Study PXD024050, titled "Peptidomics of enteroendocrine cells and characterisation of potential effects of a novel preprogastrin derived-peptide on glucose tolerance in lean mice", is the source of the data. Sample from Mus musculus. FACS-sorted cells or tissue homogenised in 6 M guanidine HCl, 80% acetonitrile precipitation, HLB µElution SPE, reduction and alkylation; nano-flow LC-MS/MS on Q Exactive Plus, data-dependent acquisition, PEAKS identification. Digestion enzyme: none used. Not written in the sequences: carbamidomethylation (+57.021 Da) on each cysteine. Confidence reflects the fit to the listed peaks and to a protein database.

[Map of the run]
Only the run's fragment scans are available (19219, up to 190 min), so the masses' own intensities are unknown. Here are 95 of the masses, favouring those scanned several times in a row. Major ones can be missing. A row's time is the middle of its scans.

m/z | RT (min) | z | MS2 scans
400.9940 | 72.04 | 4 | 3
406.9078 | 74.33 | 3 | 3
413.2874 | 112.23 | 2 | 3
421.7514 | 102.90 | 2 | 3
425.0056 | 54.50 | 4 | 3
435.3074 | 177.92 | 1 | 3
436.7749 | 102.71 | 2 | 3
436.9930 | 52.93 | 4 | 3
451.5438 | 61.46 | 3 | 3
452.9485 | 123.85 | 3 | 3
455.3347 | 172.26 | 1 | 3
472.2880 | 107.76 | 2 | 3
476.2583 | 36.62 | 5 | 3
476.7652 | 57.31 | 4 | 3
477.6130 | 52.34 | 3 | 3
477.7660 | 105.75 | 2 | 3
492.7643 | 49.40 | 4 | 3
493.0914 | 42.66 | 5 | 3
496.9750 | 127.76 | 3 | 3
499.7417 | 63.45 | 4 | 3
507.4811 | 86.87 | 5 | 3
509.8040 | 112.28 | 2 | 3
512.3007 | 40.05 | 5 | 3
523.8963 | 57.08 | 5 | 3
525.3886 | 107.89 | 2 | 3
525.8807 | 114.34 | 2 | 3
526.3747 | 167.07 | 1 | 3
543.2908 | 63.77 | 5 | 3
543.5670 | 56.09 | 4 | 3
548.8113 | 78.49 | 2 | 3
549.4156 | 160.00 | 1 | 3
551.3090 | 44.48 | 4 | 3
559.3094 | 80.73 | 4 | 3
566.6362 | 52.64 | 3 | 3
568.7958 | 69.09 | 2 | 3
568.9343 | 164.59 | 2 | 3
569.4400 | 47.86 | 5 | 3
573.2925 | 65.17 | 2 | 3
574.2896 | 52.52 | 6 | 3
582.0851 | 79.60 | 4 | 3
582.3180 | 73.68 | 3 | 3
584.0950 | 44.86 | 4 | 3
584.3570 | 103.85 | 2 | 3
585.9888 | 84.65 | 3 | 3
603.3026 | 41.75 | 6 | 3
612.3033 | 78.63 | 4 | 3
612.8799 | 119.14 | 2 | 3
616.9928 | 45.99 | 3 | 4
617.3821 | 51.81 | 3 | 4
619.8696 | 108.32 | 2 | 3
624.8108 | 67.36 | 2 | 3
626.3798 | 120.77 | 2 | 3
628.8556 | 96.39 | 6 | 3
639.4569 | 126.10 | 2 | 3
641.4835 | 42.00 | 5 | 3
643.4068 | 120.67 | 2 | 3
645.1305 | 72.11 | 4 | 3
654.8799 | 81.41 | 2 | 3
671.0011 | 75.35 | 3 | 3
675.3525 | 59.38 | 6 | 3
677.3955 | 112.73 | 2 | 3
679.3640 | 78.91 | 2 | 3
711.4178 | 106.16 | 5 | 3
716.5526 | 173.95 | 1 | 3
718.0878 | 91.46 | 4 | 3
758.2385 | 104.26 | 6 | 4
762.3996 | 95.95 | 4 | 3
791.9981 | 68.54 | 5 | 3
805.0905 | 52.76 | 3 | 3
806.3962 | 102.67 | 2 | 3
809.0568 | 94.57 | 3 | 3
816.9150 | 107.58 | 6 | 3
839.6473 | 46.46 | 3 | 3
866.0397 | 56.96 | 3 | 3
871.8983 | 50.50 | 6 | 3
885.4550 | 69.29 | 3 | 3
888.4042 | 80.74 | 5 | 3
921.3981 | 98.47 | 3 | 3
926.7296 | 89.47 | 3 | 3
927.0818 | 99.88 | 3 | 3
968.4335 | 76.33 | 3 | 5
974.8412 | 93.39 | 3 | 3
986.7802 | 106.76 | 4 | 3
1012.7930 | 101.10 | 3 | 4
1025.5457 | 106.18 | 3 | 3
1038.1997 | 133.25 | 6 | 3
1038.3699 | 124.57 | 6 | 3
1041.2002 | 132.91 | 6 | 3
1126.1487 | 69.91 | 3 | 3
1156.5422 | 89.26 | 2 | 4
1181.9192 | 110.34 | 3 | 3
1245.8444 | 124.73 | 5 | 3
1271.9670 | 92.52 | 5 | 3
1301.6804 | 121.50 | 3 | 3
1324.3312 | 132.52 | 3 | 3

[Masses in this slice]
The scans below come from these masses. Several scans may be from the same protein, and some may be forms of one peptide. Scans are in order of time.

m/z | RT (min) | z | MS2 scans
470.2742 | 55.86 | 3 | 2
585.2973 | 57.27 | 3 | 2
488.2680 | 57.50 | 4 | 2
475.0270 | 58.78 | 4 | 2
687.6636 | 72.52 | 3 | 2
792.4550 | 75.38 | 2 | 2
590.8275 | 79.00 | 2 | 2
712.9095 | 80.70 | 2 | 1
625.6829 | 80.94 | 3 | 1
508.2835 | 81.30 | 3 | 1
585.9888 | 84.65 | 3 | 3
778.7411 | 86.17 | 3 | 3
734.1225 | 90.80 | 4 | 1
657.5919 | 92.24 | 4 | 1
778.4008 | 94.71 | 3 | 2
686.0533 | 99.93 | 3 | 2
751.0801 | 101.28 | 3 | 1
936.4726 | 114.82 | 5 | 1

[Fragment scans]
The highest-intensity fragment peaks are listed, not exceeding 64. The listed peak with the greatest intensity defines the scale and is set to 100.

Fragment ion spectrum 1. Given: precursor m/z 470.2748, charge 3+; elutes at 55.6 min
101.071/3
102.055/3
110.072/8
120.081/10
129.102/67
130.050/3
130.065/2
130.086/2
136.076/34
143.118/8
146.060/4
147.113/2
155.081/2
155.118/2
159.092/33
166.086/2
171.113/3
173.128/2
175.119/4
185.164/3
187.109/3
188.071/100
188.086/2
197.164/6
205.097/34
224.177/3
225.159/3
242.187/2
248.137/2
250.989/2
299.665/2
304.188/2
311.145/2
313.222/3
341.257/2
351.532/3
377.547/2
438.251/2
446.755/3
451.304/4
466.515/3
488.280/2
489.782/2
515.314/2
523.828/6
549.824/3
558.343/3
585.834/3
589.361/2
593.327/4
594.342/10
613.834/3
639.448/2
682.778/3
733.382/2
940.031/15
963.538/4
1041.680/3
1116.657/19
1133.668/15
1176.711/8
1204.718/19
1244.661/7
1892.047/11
What each peak is:
y1+ +W	205.097
b2+ +KL	242.187
b3+ +V	341.257
b9++	523.828
b11+ +SA	1204.718
b2-H2O+	224.177
b2-NH3+	225.159
b9-NH3++	515.314
b10-NH3+	1116.657
b10-H2O++	558.343
imm(E)	102.055
imm(H)	110.072
imm(W)	159.092
Candidates:
1. KLVLIRHGESAW (fairly confident, 90%)
Source protein: Phosphoglycerate mutase 1 (Pgam1, Q9DBJ1)

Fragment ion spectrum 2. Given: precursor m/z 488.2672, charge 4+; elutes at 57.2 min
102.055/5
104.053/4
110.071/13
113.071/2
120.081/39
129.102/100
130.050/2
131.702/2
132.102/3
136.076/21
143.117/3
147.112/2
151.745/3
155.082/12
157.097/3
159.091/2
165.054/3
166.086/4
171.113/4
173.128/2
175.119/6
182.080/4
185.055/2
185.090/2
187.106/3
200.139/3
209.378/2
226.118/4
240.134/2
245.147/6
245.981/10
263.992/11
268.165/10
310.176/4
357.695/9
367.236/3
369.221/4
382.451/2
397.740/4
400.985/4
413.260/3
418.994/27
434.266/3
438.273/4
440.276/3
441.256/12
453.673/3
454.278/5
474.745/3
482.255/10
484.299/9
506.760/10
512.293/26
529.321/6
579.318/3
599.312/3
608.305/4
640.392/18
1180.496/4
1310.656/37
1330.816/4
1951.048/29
What each peak is:
y1+ +Y	182.080
y2+ +K	310.176
y3+ +K	438.273
y5++ +FE	357.695
y11+	1310.656
b4+	441.256
b5+ +A	512.293
b6+ +K	640.392
b7++ +P	369.221
b8++ +G	397.740
b9++ +L	454.278
a4+	413.260
a5+	484.299
internal PGL	268.165
internal PGLV	367.236
imm(E)	102.055
imm(F)	120.081
imm(Y)	136.076
Candidates:
1. RANVAKPGLVDDFEKKY (confident, 99%)
Source protein: ATP synthase peripheral stalk subunit d, mitochondrial (Atp5pd, Q9DCX2)

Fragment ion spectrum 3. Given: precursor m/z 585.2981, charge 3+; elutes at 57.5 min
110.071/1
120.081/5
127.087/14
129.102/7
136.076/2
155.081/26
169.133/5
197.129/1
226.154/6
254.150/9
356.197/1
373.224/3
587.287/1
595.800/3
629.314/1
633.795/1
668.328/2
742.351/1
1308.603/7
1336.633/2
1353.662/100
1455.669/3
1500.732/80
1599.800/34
What each peak is:
y11+	1353.662
y12+ +F	1500.732
y13+ +V	1599.800
b2+ +PG	155.081
b3+ +V	254.150
a2+	127.087
a3+	226.154
imm(F)	120.081
imm(Y)	136.076
Candidates:
1. PGVFSFLDPLAYEIW (tentative, 40%)
Source protein: Glutamate receptor 2 (Gria2, P23819) (or a close relative), if the peptide is right

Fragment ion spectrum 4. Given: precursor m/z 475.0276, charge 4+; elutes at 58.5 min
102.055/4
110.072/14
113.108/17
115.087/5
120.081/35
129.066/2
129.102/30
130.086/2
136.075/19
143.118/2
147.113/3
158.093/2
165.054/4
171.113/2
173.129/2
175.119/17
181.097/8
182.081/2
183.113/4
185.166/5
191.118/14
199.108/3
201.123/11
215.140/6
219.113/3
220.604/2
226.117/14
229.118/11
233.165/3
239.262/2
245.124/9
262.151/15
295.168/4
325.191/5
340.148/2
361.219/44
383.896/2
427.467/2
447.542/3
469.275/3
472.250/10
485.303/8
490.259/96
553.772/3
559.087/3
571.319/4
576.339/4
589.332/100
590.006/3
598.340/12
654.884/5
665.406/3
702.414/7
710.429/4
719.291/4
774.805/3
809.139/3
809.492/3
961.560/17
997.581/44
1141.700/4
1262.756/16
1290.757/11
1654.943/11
What each peak is:
y1+ +R	175.119
y2+ +S	262.151
y3+ +V	361.219
y4+ +E	490.259
y5+ +V	589.332
y5++	295.168
y6+ +L	702.414
b6+	710.429
b7+ +V	809.492
b9+ +ST	997.581
b11++ +PT	598.340
b12++ +L	654.884
y1-NH3+	158.093
y2-NH3+	245.124
y4-H2O+	472.250
y5-H2O+	571.319
b12-H2O+	1290.757
internal TP-CO	171.113
internal TP-H2O	181.097
internal TP	199.108
internal VE-CO	201.123
internal TL	215.140
internal PQ	226.117
internal VE	229.118
imm(E)	102.055
Candidates:
1. TRKVPQVSTPTLVEVSR (confident, 99%)
Source protein: Albumin (ALB, P02769, Bos taurus), a common contaminant

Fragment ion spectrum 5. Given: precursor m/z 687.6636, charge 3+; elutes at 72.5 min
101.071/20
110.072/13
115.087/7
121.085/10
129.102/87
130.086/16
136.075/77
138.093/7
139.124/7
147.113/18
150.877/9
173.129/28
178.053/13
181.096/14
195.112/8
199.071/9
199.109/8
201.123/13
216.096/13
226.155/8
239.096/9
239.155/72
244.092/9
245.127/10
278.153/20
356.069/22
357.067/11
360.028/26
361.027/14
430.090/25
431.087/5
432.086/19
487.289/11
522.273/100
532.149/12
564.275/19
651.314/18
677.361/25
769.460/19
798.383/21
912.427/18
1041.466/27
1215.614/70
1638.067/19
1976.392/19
What each peak is:
y1+ +K	147.113
y2+ +M	278.153
y4+ +PF	522.273
y5+ +E	651.314
y6+ +F	798.383
y7+ +N	912.427
y8+ +E	1041.466
b5+	564.275
b6+ +L	677.361
y1-H2O+	129.102
y1-NH3+	130.086
imm(Q)	101.071
imm(Y)	136.075
Candidates:
1. SGKYQLQSQENFEPFMK (confident, 99%)
Source protein: Fatty acid-binding protein, liver (Fabp1, P12710)

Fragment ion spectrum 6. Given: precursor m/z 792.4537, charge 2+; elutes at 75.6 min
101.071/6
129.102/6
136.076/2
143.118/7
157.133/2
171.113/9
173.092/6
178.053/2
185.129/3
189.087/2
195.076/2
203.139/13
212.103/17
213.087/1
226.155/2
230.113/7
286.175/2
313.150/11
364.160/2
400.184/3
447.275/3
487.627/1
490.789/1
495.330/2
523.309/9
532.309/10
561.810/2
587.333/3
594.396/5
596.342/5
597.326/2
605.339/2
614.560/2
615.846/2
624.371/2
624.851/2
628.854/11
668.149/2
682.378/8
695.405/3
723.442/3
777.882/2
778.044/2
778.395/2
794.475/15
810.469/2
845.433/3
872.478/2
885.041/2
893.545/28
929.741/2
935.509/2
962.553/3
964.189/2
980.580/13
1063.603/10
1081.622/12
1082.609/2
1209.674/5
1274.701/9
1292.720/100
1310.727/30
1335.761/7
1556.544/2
What each peak is:
y2+ +LA	203.139
b2+ +AV	171.113
b7+	695.405
b8+ +V	794.475
b9+ +V	893.545
b9++	447.275
b10+ +S	980.580
b10++	490.789
b11+ +T	1081.622
b12+ +Q	1209.674
b12++	605.339
b13+ +T	1310.727
y2-H2O+	185.129
y9-NH3+	872.478
b10-H2O+	962.553
b11-H2O+	1063.603
b11-H2O++	532.309
b12-H2O++	596.342
b13-H2O+	1292.720
b14-H2O++	682.378
a2+	143.118
internal TA	173.092
internal ST	189.087
internal TQ-H2O	212.103
internal PK	226.155
internal TQ	230.113
internal VVS	286.175
imm(Q)	101.071
Candidates:
1. AVEGPKLVVSTQTALA (confident, 99%)
Source protein: Albumin (ALB, P02769, Bos taurus), a common contaminant

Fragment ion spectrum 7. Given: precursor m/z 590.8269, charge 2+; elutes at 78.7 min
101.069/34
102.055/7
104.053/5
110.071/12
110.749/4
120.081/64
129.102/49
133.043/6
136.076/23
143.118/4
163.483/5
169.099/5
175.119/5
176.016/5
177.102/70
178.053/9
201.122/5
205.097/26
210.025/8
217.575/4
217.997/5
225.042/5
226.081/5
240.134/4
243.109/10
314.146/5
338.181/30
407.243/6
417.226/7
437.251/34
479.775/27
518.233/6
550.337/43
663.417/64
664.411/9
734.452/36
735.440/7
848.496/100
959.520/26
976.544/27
What each peak is:
y2+ +RY	338.181
y3+ +V	437.251
y4+ +I	550.337
y5+ +L	663.417
y6+ +A	734.452
y7+ +N	848.496
y8+ +Q	976.544
b2+ +GF	205.097
b5+ +QNA	518.233
y8-NH3+	959.520
a2+	177.102
internal QN	243.109
internal QNA	314.146
imm(Q)	101.069
imm(F)	120.081
imm(Y)	136.076
Candidates:
1. GFQNALIVRY (confident, 99%)
Source protein: Albumin (ALB, P02769, Bos taurus), a common contaminant

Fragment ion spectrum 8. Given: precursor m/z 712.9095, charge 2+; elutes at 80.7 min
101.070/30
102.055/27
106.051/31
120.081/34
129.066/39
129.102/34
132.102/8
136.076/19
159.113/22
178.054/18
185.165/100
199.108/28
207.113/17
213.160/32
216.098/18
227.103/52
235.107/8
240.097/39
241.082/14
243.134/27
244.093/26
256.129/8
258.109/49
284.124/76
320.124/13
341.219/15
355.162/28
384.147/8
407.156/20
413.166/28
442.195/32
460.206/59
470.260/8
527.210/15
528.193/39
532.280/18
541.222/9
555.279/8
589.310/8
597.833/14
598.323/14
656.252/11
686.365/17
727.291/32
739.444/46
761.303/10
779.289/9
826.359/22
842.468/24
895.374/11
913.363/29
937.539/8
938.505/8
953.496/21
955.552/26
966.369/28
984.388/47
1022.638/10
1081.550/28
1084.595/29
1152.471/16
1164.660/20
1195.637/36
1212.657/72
What each peak is:
y1+ +L	132.102
y5+	589.310
y6+ +P	686.365
y7+ +R	842.468
y8+ +L	955.552
y9+ +E	1084.595
y10+ +Q	1212.657
b2+ +VI	213.160
b3+ +Q	341.219
b4+ +E	470.260
b6+ +LR	739.444
b8+ +PT	937.539
b10+ +LN	1164.660
y2-H2O+	243.134
y10-NH3+	1195.637
y10-H2O++	597.833
y10-NH3++	598.323
a2+	185.165
imm(Q)	101.070
imm(E)	102.055
Candidates:
1. VIQELRPTLNEL (confident, 99%)
Source protein: Cytochrome c oxidase subunit 5A, mitochondrial (Cox5a, P12787)

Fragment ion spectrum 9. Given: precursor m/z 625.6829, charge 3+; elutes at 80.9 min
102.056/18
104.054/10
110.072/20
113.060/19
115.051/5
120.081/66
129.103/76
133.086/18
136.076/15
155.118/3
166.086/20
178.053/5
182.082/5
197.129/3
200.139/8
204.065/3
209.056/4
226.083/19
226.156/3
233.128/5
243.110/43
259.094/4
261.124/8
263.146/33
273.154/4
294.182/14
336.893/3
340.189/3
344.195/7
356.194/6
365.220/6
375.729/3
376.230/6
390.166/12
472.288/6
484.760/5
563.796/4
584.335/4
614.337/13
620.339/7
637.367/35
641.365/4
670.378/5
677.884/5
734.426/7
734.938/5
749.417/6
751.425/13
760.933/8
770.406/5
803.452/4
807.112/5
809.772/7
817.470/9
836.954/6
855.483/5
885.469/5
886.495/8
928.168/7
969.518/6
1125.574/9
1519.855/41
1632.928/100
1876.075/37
What each peak is:
y1+ +F	166.086
y2+ +K	294.182
y3+ +A	365.220
y6+ +GSK	637.367
y7++ +L	375.729
y13+	1519.855
y14+ +I	1632.928
b2+ +NQ	243.110
b3+ +I	356.194
b15++	855.483
y6-NH3+	620.339
y13-H2O++	751.425
b2-NH3+	226.083
internal KA	200.139
internal EE	259.094
internal GSK	273.154
internal GSKA	344.195
imm(E)	102.056
imm(F)	120.081
Candidates:
1. NQILRIEEELGSKAKF (fairly confident, 90%)
Source protein: Alpha-enolase (Eno1, P17182)

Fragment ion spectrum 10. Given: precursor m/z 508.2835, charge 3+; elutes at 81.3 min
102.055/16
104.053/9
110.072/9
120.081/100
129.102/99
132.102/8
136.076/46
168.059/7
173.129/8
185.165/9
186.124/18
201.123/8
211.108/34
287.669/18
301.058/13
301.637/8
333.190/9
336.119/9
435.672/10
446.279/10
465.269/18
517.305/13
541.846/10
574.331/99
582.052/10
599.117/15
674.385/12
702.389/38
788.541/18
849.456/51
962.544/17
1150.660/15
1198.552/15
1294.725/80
What each peak is:
y6+	517.305
y7+ +G	574.331
y7++	287.669
y9+ +GA	702.389
y10+ +F	849.456
y11+ +L	962.544
y14+ +FGK	1294.725
y15+++ +V	465.269
b6+	674.385
y1-H2O+	129.102
y2-H2O+	186.124
b2-H2O+	211.108
a1+	102.055
a2+	201.123
internal FGK	333.190
internal FGKL	446.279
imm(F)	120.081
Candidates:
1. [Acetyl]-SVFGKLFGAGGGKAGK (fairly confident, 90%)
Source protein: Charged multivesicular body protein 4b (Chmp4b, Q9D8B3)

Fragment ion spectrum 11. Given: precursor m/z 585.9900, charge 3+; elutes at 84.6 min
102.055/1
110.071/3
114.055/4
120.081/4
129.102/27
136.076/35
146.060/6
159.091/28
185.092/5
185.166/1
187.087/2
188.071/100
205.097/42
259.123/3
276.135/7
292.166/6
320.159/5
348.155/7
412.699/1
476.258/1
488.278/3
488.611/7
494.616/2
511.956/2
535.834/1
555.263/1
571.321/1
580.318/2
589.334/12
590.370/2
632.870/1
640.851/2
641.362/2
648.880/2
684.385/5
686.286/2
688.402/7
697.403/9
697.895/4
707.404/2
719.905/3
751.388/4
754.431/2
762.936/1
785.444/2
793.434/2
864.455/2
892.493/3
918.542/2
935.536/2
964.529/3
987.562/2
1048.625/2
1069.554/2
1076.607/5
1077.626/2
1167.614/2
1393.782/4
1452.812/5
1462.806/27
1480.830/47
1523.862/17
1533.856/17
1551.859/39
Against scan 1, the neutral mass is about 347.15 Da heavier. Recurring here: that scan's y1+. Moved by the same mass, divided by the ion's charge: that scan's b2+ to 589.334 (b5+ here), b3+ to 688.402 (b6+ here), b9++ to 697.403 (b12++ here), b11+ to 1551.859 (b14+ here).
What each peak is:
y1+ +W	205.097
y2+ +A	276.135
y6+	686.286
y10+	1167.614
y11++ +L	640.851
b1+ +[Acetyl]-A	114.055
b2+ +A	185.092
b3+ +Y	348.155
b4+ +K	476.258
b5+ +L	589.334
b6+ +V	688.402
b9++ +LIR	535.834
b11++ +HG	632.870
b12+ +E	1393.782
b12++	697.403
b13+ +S	1480.830
b14+ +A	1551.859
y1-H2O+	187.087
y7-H2O++	412.699
b5-H2O+	571.321
b13-H2O+	1462.806
b14-H2O+	1533.856
a3+	320.159
a14+	1523.862
precursor-NH3+++	580.318
internal YK	292.166
imm(E)	102.055
imm(H)	110.071
imm(Y)	136.076
imm(W)	159.091
Candidates:
1. [Acetyl]-AAYKLVLIRHGESAW (confident, 99%)
Source protein: Phosphoglycerate mutase 1 (Pgam1, Q9DBJ1)

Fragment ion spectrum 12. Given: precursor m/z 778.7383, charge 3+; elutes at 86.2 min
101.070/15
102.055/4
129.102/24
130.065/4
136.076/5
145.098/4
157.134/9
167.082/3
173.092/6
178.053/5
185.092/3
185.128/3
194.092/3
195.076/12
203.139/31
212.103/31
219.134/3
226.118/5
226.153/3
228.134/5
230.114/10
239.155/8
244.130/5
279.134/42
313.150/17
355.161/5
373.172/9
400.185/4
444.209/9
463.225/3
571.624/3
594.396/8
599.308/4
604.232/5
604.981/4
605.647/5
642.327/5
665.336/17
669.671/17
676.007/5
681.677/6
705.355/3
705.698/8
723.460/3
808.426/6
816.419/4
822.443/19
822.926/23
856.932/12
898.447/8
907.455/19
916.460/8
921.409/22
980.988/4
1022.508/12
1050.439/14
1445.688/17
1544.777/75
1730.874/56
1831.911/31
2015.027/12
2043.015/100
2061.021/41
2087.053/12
Relative to scan 6, this peptide measures about 750.30 Da heavier. The peaks in common include that scan's y2+. Shifted by that mass, divided by the ion's charge: scan 6's b2+ to 921.409 (b8+ here), b7+ to 1445.688 (b13+ here), b8+ to 1544.777 (b14+ here), b9++ to 822.443 (b15++ here), b10+ to 1730.874 (b16+ here).
What each peak is:
y2+ +LA	203.139
b2+ +DK	244.130
b3+ +E	373.172
b4+ +A	444.209
b5+ +C	604.232
b8+ +FAV	921.409
b9+ +E	1050.439
b13+	1445.688
b14+ +V	1544.777
b15++ +V	822.443
b16+ +S	1730.874
b17+ +T	1831.911
b17++	916.460
b19+ +QT	2061.021
y2-H2O+	185.128
b2-H2O+	226.118
b3-H2O+	355.161
b16-H2O++	856.932
b17-H2O++	907.455
b19-H2O+	2043.015
b19-NH3++	1022.508
internal TA-CO	145.098
internal TA	173.092
internal TQ-H2O	212.103
internal PK	226.153
internal TQ	230.114
imm(Q)	101.070
imm(E)	102.055
Candidates:
1. DKEACFAVEGPKLVVSTQTALA (confident, 99%)
Source protein: Albumin (ALB, P02769, Bos taurus), a common contaminant

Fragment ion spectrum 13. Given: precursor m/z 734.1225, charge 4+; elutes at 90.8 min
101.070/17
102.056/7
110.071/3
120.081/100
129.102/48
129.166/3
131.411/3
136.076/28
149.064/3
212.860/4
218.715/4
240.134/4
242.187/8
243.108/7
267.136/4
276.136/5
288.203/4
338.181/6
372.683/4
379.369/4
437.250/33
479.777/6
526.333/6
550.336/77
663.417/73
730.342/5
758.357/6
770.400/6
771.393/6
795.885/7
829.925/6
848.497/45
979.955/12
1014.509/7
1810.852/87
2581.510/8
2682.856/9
Relative to scan 7, the neutral mass is about 1752.82 Da heavier. The peaks in common include scan 7's y2+, y3+, y4+, y5+ and y7+.
What each peak is:
y2+ +RY	338.181
y3+ +V	437.250
y4+ +I	550.336
y5+ +L	663.417
y7+ +NA	848.497
b2+ +IK	242.187
b13++	795.885
b15+ +YG	1810.852
internal QN	243.108
internal QF	276.136
imm(Q)	101.070
imm(E)	102.056
imm(F)	120.081
imm(Y)	136.076
Candidates:
1. IKQNCDQFEKLGEYGFQNALIVRY (fairly confident, 90%)
Source protein: Albumin (ALB, P02769, Bos taurus), a common contaminant

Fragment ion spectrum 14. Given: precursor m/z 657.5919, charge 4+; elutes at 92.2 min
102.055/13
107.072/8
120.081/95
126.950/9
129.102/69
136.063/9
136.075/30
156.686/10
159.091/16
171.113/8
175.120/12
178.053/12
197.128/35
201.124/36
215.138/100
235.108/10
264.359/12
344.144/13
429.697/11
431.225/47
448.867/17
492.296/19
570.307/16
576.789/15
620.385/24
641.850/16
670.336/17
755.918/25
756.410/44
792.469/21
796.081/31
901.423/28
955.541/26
What each peak is:
y1+ +R	175.120
y4+ +GLF	492.296
y5+ +K	620.385
y7+ +TA	792.469
y8+ +Y	955.541
y11++ +VDL	641.850
y13++ +VE	755.918
y15+++ +PT	570.307
b8-H2O+	901.423
a1+	102.055
a2+	215.138
internal GL	171.113
internal TV	201.124
internal EVD	344.144
imm(F)	120.081
imm(Y)	136.075
Candidates:
1. EIFDSRGNPTVEVDLYTAKGLFR (fairly confident, 90%)
Source protein: Alpha-enolase (Eno1, P17182)

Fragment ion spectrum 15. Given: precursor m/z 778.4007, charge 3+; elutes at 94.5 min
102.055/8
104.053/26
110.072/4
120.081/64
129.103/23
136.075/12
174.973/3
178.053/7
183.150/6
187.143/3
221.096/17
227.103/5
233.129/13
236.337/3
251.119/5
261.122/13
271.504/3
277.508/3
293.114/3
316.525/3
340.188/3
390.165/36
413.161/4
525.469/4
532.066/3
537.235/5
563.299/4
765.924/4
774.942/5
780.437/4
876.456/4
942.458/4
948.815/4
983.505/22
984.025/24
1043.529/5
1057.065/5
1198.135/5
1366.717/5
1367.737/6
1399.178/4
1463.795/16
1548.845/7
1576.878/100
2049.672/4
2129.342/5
What each peak is:
y2+ +MA	221.096
b12+	1366.717
b13+ +P	1463.795
b14+ +I	1576.878
b17++ +PYE	983.505
b18++ +F	1057.065
b14-NH3++	780.437
internal EP	227.103
internal PY-CO	233.129
internal PY	261.122
internal YE	293.114
internal PEL	340.188
internal PYE	390.165
internal PYEF	537.235
imm(E)	102.055
imm(M)	104.053
imm(F)	120.081
imm(Y)	136.075
Candidates:
1. VRTNGKEPELLEPIPYEFMA (fairly confident, 90%)
Source protein: Large ribosomal subunit protein eL21 (Rpl21, O09167)

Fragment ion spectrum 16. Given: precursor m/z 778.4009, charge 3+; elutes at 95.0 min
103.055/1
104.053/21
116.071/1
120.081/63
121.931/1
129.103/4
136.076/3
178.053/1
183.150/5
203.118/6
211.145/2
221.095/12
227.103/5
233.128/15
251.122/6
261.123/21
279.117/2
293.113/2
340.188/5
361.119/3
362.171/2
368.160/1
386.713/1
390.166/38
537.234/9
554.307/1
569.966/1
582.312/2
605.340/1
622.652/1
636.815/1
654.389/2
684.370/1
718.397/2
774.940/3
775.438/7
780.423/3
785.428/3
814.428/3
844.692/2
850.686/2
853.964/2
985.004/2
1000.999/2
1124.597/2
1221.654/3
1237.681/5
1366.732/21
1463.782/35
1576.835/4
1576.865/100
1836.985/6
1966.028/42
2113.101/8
The same precursor as scan 15. Shared peaks include scan 15's b12+, b13+, b14+ and y2+.
What each peak is:
y2+ +MA	221.095
y3+ +F	368.160
b7+	785.428
b10+ +PEL	1124.597
b11+ +L	1237.681
b12+ +E	1366.732
b13+ +P	1463.782
b14+ +I	1576.865
b16+ +PY	1836.985
b17+ +E	1966.028
b18+ +F	2113.101
b14-NH3++	780.423
internal PI-CO	183.150
internal PI	211.145
internal EP	227.103
internal PY-CO	233.128
internal FM-CO	251.122
internal PY	261.123
internal FM	279.117
internal YE	293.113
internal PEL	340.188
internal PYE	390.166
internal PYEF	537.234
internal PELLE	582.312
imm(M)	104.053
imm(F)	120.081
imm(Y)	136.076
Candidates:
1. VRTNGKEPELLEPIPYEFMA (fairly confident, 90%)
Source protein: Large ribosomal subunit protein eL21 (Rpl21, O09167)

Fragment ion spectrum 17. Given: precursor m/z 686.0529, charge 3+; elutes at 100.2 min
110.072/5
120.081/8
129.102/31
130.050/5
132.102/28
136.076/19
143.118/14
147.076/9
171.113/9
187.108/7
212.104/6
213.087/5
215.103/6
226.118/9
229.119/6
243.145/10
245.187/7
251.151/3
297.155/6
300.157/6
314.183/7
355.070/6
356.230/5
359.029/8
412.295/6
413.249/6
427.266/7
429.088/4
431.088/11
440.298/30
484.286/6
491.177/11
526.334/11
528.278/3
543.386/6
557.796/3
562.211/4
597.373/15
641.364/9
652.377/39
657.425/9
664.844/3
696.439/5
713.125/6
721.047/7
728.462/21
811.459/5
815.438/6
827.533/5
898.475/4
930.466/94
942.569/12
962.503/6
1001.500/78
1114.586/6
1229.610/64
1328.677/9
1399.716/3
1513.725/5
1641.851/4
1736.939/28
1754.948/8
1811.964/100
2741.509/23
What each peak is:
y1+ +I	132.102
y2+ +I	245.187
y5+ +KIG	543.386
y6+ +N	657.425
y7+ +A	728.462
y8+ +V	827.533
y9+ +D	942.569
b4+	440.298
b6+ +PD	652.377
b7+ +Y	815.438
b8+ +D	930.466
b9+ +A	1001.500
b10+ +L	1114.586
b10++	557.796
b11+ +D	1229.610
b12+ +V	1328.677
b12++	664.844
b13+ +A	1399.716
b15+ +NK	1641.851
b16+ +I	1754.948
b17+ +G	1811.964
b2-NH3++	120.081
b16-H2O+	1736.939
internal VA-CO	143.118
internal VA	171.113
internal DV-CO	187.108
internal PD	213.087
internal DV	215.103
internal LD	229.119
internal NK	243.145
internal DAL	300.157
internal ANK	314.183
internal NKI	356.230
internal VANK	413.249
internal ANKI	427.266
internal PDYD	491.177
internal PDYDA	562.211
imm(Y)	136.076
Candidates:
1. VRLAPDYDALDVANKIGII (confident, 99%)
Source protein: Large ribosomal subunit protein uL23 (Rpl23a, P62751)

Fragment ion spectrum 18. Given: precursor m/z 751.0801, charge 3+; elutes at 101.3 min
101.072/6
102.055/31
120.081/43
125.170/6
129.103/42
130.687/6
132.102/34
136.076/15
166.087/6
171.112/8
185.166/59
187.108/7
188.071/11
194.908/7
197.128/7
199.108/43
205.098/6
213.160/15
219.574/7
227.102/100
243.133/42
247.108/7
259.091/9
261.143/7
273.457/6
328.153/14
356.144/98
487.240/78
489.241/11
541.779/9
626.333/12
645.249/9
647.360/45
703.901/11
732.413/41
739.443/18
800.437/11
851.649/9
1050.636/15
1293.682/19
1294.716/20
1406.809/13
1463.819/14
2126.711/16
Compared with scan 8, the neutral mass is about 826.41 Da heavier. Recurring here: scan 8's b2+, b6+ and y1+.
What each peak is:
y1+ +L	132.102
y2+ +E	261.143
y4+ +PE	487.240
b2+ +VI	213.160
b6+	739.443
b9+ +PTL	1050.636
b11++ +NE	647.360
b12+ +L	1406.809
b12++	703.901
b13+ +G	1463.819
b13++	732.413
y2-H2O+	243.133
a2+	185.166
internal TPE	328.153
internal PEE	356.144
imm(Q)	101.072
imm(E)	102.055
Candidates:
1. VIQELRPTLNELGISTPEEL (fairly confident, 90%)
Source protein: Cytochrome c oxidase subunit 5A, mitochondrial (Cox5a, P12787)

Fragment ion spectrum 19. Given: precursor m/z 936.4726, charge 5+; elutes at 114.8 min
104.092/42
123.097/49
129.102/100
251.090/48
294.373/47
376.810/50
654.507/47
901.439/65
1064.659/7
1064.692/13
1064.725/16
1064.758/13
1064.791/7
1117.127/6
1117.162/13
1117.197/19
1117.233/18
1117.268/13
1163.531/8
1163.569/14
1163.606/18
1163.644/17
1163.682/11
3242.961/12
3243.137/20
What each peak is: -
Candidates: not identified

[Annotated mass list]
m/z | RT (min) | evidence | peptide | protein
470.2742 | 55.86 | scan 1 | KLVLIRHGESAW | Pgam1
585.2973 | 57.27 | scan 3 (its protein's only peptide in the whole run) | PGVFSFLDPLAYEIW (only a guess) | Gria2 (or a close relative), if the peptide is right (rests on one peptide)
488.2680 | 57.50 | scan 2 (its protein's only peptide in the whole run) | RANVAKPGLVDDFEKKY | Atp5pd (rests on one peptide)
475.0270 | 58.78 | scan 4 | TRKVPQVSTPTLVEVSR | ALB of Bos taurus, a contaminant
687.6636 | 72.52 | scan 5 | SGKYQLQSQENFEPFMK | Fabp1
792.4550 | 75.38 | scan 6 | AVEGPKLVVSTQTALA | ALB of Bos taurus, a contaminant
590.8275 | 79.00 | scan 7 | GFQNALIVRY | ALB of Bos taurus, a contaminant
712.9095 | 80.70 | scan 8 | VIQELRPTLNEL | Cox5a
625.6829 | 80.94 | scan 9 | NQILRIEEELGSKAKF | Eno1
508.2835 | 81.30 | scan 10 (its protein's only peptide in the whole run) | [Acetyl]-SVFGKLFGAGGGKAGK | Chmp4b (rests on one peptide)
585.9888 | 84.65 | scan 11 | [Acetyl]-AAYKLVLIRHGESAW | Pgam1
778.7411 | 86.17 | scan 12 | DKEACFAVEGPKLVVSTQTALA | ALB of Bos taurus, a contaminant
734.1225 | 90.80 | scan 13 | IKQNCDQFEKLGEYGFQNALIVRY | ALB of Bos taurus, a contaminant
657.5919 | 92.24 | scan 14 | EIFDSRGNPTVEVDLYTAKGLFR | Eno1
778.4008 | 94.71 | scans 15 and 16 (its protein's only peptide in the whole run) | VRTNGKEPELLEPIPYEFMA | Rpl21 (rests on one peptide)
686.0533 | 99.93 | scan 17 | VRLAPDYDALDVANKIGII | Rpl23a
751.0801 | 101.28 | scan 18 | VIQELRPTLNELGISTPEEL | Cox5a
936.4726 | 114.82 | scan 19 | unknown | -

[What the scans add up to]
- Scans 1 and 11: 2 peptides of Phosphoglycerate mutase 1 (Pgam1, Q9DBJ1). These scans cover residues 2-16 of its 254 residues.
- Scans 4, 6, 7, 12 and 13: 5 peptides of Albumin (ALB, P02769, Bos taurus), a common contaminant. These scans cover residues 411-451 and 586-607 of its 607 residues.
- Scans 8 and 18: 2 peptides of Cytochrome c oxidase subunit 5A, mitochondrial (Cox5a, P12787). These scans cover residues 122-141 of its 146 residues.
- Scans 9 and 14: 2 peptides of Alpha-enolase (Eno1, P17182). These scans cover residues 10-32 and 408-423 of its 434 residues.